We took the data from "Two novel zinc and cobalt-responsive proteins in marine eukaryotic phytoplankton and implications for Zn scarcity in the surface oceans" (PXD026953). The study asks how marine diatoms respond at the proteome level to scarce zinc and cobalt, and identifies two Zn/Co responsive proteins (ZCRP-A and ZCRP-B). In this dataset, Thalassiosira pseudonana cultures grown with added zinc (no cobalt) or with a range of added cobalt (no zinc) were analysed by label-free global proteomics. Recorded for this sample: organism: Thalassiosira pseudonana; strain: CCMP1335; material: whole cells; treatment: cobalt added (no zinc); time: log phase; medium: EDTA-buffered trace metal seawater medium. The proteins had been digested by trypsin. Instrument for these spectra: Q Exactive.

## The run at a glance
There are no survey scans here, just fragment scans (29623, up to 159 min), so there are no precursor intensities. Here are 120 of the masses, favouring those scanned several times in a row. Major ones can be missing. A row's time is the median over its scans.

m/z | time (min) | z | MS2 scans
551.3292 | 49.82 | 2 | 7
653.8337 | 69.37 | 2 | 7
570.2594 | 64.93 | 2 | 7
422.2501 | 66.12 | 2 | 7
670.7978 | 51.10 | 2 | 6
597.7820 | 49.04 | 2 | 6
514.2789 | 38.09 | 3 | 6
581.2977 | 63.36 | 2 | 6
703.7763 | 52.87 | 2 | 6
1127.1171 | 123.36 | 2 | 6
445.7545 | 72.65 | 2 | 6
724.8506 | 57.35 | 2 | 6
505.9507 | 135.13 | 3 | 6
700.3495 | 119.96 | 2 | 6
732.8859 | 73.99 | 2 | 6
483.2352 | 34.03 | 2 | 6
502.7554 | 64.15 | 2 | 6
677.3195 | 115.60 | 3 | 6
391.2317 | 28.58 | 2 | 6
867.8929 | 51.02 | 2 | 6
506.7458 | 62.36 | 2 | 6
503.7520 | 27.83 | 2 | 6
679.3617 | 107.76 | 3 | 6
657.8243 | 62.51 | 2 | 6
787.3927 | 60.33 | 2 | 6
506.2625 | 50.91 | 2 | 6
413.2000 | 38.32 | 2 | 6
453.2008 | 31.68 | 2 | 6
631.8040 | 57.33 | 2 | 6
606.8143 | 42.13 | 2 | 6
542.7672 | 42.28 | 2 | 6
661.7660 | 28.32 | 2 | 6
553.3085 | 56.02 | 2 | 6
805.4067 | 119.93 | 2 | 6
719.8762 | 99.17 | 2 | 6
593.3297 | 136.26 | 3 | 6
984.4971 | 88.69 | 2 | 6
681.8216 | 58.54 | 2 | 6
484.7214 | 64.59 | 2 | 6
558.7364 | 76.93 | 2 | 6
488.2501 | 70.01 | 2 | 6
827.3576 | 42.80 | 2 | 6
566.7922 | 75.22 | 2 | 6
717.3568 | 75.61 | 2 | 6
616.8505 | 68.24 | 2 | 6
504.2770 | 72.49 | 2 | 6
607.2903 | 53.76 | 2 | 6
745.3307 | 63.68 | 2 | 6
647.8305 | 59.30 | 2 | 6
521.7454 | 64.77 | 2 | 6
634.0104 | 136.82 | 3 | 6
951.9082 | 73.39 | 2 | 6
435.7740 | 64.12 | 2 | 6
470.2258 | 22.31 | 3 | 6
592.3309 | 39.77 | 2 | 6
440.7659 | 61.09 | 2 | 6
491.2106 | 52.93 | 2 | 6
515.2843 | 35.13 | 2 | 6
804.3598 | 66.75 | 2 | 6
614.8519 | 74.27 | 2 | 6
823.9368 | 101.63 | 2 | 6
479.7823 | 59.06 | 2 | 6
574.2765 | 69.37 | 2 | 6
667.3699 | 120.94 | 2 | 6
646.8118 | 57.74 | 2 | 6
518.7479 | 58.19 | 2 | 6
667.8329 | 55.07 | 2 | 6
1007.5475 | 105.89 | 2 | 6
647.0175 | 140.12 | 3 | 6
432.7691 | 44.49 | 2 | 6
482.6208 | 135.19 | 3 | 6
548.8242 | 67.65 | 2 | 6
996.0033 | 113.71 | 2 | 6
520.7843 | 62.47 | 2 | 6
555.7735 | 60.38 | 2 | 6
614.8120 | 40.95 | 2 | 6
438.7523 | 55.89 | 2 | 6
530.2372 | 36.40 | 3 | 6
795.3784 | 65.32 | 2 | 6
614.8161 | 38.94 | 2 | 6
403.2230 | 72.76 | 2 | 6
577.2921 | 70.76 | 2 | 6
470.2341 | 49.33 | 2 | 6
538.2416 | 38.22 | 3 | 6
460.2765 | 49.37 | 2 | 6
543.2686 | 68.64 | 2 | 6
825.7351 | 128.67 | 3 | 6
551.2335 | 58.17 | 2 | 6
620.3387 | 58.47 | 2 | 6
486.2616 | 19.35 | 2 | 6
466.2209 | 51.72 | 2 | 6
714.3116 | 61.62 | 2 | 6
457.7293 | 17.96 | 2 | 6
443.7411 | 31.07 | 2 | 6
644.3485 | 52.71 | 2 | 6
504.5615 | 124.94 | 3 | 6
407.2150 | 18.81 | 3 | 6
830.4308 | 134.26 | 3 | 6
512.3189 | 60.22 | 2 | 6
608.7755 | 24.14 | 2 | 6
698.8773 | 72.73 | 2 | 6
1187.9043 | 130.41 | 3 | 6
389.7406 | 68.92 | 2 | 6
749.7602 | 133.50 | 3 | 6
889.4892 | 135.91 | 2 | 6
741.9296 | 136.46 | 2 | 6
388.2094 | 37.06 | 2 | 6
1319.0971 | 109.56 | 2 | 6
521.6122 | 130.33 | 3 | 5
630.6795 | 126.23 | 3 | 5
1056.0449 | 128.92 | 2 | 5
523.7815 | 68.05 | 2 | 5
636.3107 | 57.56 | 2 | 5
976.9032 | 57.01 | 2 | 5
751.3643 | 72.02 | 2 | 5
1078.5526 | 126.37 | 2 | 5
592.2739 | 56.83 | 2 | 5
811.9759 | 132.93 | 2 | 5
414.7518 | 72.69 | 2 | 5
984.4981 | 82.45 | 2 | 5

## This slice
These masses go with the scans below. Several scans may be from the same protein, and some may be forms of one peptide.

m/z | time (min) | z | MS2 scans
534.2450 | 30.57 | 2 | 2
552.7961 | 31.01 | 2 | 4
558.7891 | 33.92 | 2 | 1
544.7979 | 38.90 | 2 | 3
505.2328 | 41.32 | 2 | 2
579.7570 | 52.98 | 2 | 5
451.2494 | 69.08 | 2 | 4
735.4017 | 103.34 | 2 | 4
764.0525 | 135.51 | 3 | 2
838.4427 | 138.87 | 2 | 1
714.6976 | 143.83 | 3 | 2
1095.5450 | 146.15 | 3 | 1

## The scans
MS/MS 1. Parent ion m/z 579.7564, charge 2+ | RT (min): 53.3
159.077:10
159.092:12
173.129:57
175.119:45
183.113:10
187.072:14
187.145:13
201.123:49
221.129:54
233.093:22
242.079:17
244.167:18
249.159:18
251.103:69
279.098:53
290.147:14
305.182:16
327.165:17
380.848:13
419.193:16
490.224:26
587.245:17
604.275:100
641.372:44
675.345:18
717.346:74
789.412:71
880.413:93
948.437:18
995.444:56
Fragment assignments:
- y1, 175.119
- y2, 290.147
- y3, 419.193
- y4, 490.224
- y5, 604.275
- y6, 717.346
- y7, 880.413
- y8, 995.444
- b2, 279.098
- y5-NH3, 587.245
- a2, 251.103
Matches:
#1 YDYLNAEDR | confident

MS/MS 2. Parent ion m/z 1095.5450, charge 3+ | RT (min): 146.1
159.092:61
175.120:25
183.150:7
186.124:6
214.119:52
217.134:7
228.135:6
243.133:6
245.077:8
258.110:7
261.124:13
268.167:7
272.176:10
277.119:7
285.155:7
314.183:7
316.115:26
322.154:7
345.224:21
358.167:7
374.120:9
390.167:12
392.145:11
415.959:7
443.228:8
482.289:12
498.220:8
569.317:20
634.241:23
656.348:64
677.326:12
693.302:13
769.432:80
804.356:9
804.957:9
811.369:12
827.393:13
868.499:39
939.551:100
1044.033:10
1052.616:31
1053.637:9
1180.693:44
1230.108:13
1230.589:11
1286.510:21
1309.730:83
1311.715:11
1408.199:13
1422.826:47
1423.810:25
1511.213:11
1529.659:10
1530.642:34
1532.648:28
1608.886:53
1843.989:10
Fragment assignments:
- y1, 175.120
- y3, 345.224
- y4, 482.289
- y5, 569.317
- y6, 656.348
- y7, 769.432
- y8, 868.499
- y9, 939.551
- y10, 1052.616
- y11, 1180.693
- y12, 1309.730
- y13, 1422.826
- y14, 1608.886
- y14²⁺, 804.957
- y18²⁺, 1044.033
- b3, 214.119
- b4, 285.155
- b9, 827.393
- a3, 186.124
- internal-NL, 228.135
- internal-LE, 243.133
- internal-DE, 245.077
- internal-EQ, 258.110
- internal-GEE, 316.115
- imm. W, 159.092
Matches:
#1 GGVAGEENLEEIDEAYWIEQIAVLSSHGLR | confident

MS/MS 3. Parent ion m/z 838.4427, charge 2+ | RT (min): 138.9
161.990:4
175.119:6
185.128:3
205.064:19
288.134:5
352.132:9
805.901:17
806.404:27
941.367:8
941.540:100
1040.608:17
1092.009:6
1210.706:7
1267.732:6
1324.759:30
Fragment assignments:
- y1, 175.119
- y8, 941.540
- y9, 1040.608
- y11, 1210.706
- y12, 1267.732
- y13, 1324.759
- b2, 205.064
- b3, 352.132
- b3-CH4SO, 288.134
Matches:
#1 M[Oxidation]GFGGGLVPVLEQSLR | fairly confident

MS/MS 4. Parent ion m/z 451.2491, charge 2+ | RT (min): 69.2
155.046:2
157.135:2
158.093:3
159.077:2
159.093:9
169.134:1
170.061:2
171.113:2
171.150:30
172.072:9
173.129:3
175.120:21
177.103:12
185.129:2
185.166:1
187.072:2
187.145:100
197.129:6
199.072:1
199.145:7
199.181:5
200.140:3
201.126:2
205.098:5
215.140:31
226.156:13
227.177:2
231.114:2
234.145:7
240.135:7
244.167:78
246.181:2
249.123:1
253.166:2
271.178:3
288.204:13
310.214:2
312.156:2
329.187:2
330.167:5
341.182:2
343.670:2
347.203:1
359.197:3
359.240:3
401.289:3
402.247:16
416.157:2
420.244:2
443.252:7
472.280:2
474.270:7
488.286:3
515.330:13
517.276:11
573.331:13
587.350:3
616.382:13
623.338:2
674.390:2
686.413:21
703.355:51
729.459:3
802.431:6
Fragment assignments:
- y1, 175.120
- y2, 288.204
- y3, 402.247
- y4, 517.276
- y5, 703.355
- y6, 802.431
- b2, 199.145
- y1-NH3, 158.093
- y2-NH3, 271.178
- y5-NH3²⁺, 343.670
- a2, 171.150
- internal-WDN, 416.157
- imm. W, 159.093
Matches:
#1 VVWDNLR | confident

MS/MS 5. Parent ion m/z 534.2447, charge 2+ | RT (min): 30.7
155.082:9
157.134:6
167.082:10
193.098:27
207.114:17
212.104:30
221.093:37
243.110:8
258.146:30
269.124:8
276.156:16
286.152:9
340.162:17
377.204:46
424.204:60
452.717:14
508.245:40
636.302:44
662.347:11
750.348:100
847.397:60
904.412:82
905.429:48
Fragment assignments:
- y2, 276.156
- y3, 377.204
- y4, 508.245
- y5, 636.302
- y6, 750.348
- y7, 847.397
- y7²⁺, 424.204
- y8²⁺, 452.717
- b2, 221.093
- y2-H2O, 258.146
- a2, 193.098
- internal-GP, 155.082
- internal-PN, 212.104
- internal-NQ, 243.110
- internal-GPN, 269.124
- internal-PNQ, 340.162
Matches:
#1 YGPNQMTEK | confident

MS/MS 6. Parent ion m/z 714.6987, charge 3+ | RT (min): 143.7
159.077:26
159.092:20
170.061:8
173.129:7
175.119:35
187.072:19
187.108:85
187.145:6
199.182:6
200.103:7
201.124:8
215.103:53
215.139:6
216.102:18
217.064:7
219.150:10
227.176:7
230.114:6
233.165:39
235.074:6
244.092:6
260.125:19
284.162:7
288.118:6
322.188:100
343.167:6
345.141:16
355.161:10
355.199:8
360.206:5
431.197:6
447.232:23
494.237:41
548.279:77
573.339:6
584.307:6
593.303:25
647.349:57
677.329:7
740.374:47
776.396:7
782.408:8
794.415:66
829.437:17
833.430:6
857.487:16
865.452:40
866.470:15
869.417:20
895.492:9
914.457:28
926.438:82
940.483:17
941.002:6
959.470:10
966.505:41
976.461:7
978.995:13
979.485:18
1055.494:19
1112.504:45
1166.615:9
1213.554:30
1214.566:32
Fragment assignments:
- y1, 175.119
- y4, 447.232
- y5, 548.279
- y6, 647.349
- y7, 794.415
- y8, 865.452
- y9, 966.505
- y11, 1166.615
- b2, 159.077
- b3, 260.125
- b8, 829.437
- b4-H2O, 355.199
- b6-H2O, 584.307
Matches:
#1 TGTLTQNIM[Oxidation]SLTAFVTSNAR | confident
Probably co-isolated: DVTGEGEFVGDFR [z=2] - b2 215.103, y2 322.188, y4 494.237, y5 593.303, y6 740.374, y7 869.417, y8 926.438, y10 1112.504, y11 1213.554

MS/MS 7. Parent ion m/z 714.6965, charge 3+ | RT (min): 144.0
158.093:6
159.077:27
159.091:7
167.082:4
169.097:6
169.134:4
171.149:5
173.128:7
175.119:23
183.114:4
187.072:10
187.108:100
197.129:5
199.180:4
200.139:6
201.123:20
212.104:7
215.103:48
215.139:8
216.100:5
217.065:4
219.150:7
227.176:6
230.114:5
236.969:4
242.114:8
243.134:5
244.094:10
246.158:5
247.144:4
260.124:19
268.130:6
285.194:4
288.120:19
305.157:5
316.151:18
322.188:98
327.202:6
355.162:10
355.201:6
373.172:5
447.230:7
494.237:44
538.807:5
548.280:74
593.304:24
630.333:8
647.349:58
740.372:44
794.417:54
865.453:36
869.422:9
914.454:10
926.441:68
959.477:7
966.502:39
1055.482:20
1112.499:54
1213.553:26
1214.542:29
The same precursor as scan 6 and at about the same time. Recurring here: scan 6's b3, y1, y4, y5, y6, y7, y8 and y9.
Fragment assignments:
- y1, 175.119
- y2, 246.158
- y4, 447.230
- y5, 548.280
- y6, 647.349
- y7, 794.417
- y8, 865.453
- y9, 966.502
- b2, 159.077
- b3, 260.124
- y1-NH3, 158.093
- b3-H2O, 242.114
- b4-H2O, 355.201
Matches:
#1 TGTLTQNIM[Oxidation]SLTAFVTSNAR | confident
Probably co-isolated: DVTGEGEFVGDFR [z=2] - b2 215.103, b3 316.151, y2 322.188, b4 373.172, y4 494.237, y5 593.304, y6 740.372, y7 869.422, y8 926.441, y9 1055.482, y10 1112.499, y11 1213.553

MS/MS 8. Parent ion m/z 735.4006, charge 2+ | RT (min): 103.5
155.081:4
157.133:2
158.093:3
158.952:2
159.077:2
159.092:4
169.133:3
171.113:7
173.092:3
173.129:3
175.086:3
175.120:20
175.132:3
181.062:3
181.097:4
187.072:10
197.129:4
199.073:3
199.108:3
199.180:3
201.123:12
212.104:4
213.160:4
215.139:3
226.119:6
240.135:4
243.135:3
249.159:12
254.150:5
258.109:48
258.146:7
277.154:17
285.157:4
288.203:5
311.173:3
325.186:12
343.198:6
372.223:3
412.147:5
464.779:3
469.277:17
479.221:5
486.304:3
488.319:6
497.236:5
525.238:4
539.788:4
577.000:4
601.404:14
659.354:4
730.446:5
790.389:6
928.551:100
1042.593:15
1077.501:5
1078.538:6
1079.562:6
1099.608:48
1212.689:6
Fragment assignments:
- y1, 175.120
- y2, 288.203
- y4, 488.319
- y5, 601.404
- y6, 730.446
- y8, 928.551
- y8²⁺, 464.779
- y9, 1042.593
- y10, 1099.608
- y11, 1212.689
- b3, 258.109
- y1-NH3, 158.093
- b6-NH3, 525.238
- internal-GE-CO, 159.077
- internal-IG, 171.113
- internal-LS-CO, 173.129
- internal-PT-H2O, 181.097
- internal-GE, 187.072
- internal-PT, 199.108
- internal-LS, 201.123
- internal-NP, 212.104
- internal-EI-CO, 215.139
- internal-EI, 243.135
- internal-IGN, 285.157
Matches:
#1 AGEIGNPTELSILR | confident

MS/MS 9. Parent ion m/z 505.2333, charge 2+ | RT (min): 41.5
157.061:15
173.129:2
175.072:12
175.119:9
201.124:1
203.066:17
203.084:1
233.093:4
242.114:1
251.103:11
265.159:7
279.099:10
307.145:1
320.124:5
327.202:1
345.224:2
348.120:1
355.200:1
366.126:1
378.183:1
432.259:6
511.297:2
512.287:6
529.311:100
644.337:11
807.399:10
Fragment assignments:
- y1, 175.119
- y3, 345.224
- y4, 432.259
- y5, 529.311
- y5²⁺, 265.159
- y6, 644.337
- y7, 807.399
- b2, 203.066
- b3, 366.126
- y5-H2O, 511.297
- y5-NH3, 512.287
- b3-H2O, 348.120
- a2, 175.072
- internal-PSG, 242.114
- internal-DY-CO, 251.103
- internal-DY, 279.099
- internal-PSGL, 355.200
Matches:
#1 SDYDPSGLR | confident

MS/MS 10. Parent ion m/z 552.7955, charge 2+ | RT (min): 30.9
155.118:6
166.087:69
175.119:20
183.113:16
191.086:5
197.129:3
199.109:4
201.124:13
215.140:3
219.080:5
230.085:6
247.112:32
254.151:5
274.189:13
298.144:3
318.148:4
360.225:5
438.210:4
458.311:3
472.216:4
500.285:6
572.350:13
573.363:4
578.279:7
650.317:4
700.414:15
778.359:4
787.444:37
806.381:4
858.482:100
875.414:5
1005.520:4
Fragment assignments:
- y1, 175.119
- y2, 274.189
- y4, 458.311
- y5, 572.350
- y6, 700.414
- y7, 787.444
- y8, 858.482
- y9, 1005.520
- b2, 247.112
- b3, 318.148
- b2-CH4SO, 183.113
- b3-CH4SO, 254.151
- internal-M[Oxidation]A-CO, 191.086
- internal-M[Oxidation]A, 219.080
Matches:
#1 VM[Oxidation]ASQNAIVR | confident

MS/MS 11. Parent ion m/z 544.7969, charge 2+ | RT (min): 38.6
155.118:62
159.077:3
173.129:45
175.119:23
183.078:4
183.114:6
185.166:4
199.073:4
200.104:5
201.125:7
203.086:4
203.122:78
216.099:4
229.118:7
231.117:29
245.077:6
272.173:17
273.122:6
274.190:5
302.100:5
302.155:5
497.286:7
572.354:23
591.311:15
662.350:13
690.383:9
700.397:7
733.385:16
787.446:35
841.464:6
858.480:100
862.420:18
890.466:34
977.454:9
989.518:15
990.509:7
Compared with scan 10, this peptide measures about 16.00 Da lighter. The peaks in common include scan 10's y1, y2, y5, y7 and y8. Moved by the same mass: scan 10's b2 to 231.117, b3 to 302.155, y9 to 989.518.
Fragment assignments:
- y1, 175.119
- y2, 274.190
- y5, 572.354
- y7, 787.446
- y8, 858.480
- y9, 989.518
- b2, 231.117
- b3, 302.155
- y8-NH3, 841.464
- a2, 203.122
- internal-AS, 159.077
- internal-MA, 203.086
- internal-SQ, 216.099
Matches:
#1 VMASQNAIVR | confident

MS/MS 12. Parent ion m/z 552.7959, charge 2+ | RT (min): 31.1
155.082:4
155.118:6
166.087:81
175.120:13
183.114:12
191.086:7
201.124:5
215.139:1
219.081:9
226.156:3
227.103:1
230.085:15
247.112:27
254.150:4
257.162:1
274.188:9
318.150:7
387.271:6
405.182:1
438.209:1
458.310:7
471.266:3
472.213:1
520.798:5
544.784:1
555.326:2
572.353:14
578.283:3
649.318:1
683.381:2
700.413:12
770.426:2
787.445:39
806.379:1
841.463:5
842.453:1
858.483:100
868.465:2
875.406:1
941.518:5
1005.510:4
Same precursor as scan 10 and at about the same time. Shared peaks include that scan's y1, y2, y4, y5, y6, y7, y8 and y9.
Fragment assignments:
- y1, 175.120
- y2, 274.188
- y3, 387.271
- y4, 458.310
- y5, 572.353
- y6, 700.413
- y7, 787.445
- y8, 858.483
- y9, 1005.510
- b2, 247.112
- b3, 318.150
- b4, 405.182
- y2-NH3, 257.162
- y5-NH3, 555.326
- y6-NH3, 683.381
- y8-NH3, 841.463
- y9-CH4SO, 941.518
- b2-CH4SO, 183.114
- b3-CH4SO, 254.150
- precursor-CH4SO²⁺, 520.798
- internal-M[Oxidation]A-CO, 191.086
- internal-M[Oxidation]A, 219.081
Matches:
#1 VM[Oxidation]ASQNAIVR | confident

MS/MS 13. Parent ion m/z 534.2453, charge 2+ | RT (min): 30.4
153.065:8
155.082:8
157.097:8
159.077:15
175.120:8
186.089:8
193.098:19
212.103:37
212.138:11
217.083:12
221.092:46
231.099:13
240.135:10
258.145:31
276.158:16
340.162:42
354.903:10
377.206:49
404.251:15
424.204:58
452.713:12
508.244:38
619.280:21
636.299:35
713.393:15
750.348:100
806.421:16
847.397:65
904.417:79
Same precursor as scan 5 and at about the same time. Shared peaks include scan 5's y2, y3, y4, y5, y6, y7, y7²⁺ and y8²⁺.
Fragment assignments:
- y2, 276.158
- y3, 377.206
- y4, 508.244
- y5, 636.299
- y6, 750.348
- y7, 847.397
- y7²⁺, 424.204
- y8, 904.417
- y8²⁺, 452.713
- b2, 221.092
- y2-H2O, 258.145
- y5-NH3, 619.280
- a2, 193.098
- internal-GP, 155.082
- internal-PN, 212.103
- internal-TE, 231.099
- internal-PNQ, 340.162
Matches:
#1 YGPNQMTEK | confident

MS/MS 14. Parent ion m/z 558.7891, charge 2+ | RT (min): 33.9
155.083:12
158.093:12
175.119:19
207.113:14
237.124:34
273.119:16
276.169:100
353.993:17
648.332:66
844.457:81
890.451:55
Fragment assignments:
- y1, 175.119
- y2, 276.169
- y6, 648.332
- y8, 844.457
- b3, 273.119
- y1-NH3, 158.093
Matches:
#1 GTNPVTGVDTR | fairly confident

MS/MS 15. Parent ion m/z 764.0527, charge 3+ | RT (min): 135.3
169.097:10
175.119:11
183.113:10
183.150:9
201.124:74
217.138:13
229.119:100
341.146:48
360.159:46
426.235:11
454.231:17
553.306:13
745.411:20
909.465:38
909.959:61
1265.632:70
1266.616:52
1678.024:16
Fragment assignments:
- y3, 341.146
- y4, 454.231
- y12, 1265.632
- y18²⁺, 909.465
- b2, 229.119
- b3, 360.159
- a2, 201.124
- internal-PA, 169.097
- internal-PAGDIV, 553.306
- y18²⁺ isotope, 909.959
Matches:
#1 EVMIPAGDIVPGDVC[Carbamidomethyl]LLGLGDK plus a sodium ion in place of a proton (+21.982 Da), site not determined | tentative

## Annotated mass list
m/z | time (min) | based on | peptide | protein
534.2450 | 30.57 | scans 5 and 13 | YGPNQMTEK | P-type sodium-transporting ATPase4 (B8C1L0)
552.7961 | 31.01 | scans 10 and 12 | VM[Oxidation]ASQNAIVR | P-type sodium-transporting ATPase4 (B8C1L0)
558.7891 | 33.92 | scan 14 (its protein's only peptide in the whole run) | GTNPVTGVDTR | Pentapeptide repeat-containing protein (B7FVL0) (rests on one peptide)
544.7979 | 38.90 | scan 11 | VMASQNAIVR | P-type sodium-transporting ATPase4 (B8C1L0)
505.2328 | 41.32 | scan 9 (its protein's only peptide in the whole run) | SDYDPSGLR | Uncharacterized protein (B8BXR1) (rests on one peptide)
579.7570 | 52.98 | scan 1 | YDYLNAEDR | P-type sodium-transporting ATPase4 (B8C1L0)
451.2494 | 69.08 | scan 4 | VVWDNLR | P-type sodium-transporting ATPase4 (B8C1L0)
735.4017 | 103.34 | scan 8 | AGEIGNPTELSILR | P-type sodium-transporting ATPase4 (B8C1L0)
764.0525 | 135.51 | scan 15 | EVMIPAGDIVPGDVC[Carbamidomethyl]LLGLGDK and a sodium ion in place of a proton (+21.982 Da), position not fixed by the fragments (only a guess) | P-type sodium-transporting ATPase4 (B8C1L0), if the peptide is right
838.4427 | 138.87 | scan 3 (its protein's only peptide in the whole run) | M[Oxidation]GFGGGLVPVLEQSLR | Uncharacterized protein (B8C1Y8) (rests on one peptide)
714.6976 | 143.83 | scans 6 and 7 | TGTLTQNIM[Oxidation]SLTAFVTSNAR | P-type sodium-transporting ATPase4 (B8C1L0)
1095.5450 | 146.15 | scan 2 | GGVAGEENLEEIDEAYWIEQIAVLSSHGLR | P-type sodium-transporting ATPase4 (B8C1L0)

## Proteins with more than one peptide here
- Scans 1, 2, 4, 5, 6, 7, 8, 10, 11, 12 and 13: 7 peptides of P-type sodium-transporting ATPase4 (THAPSDRAFT_34487, B8C1L0, Thalassiosira pseudonana). These scans cover residues 42-50, 323-332, 351-370, 423-436, 502-531, 724-730 and 834-842 of its 941 residues. Scan 15 may belong here too.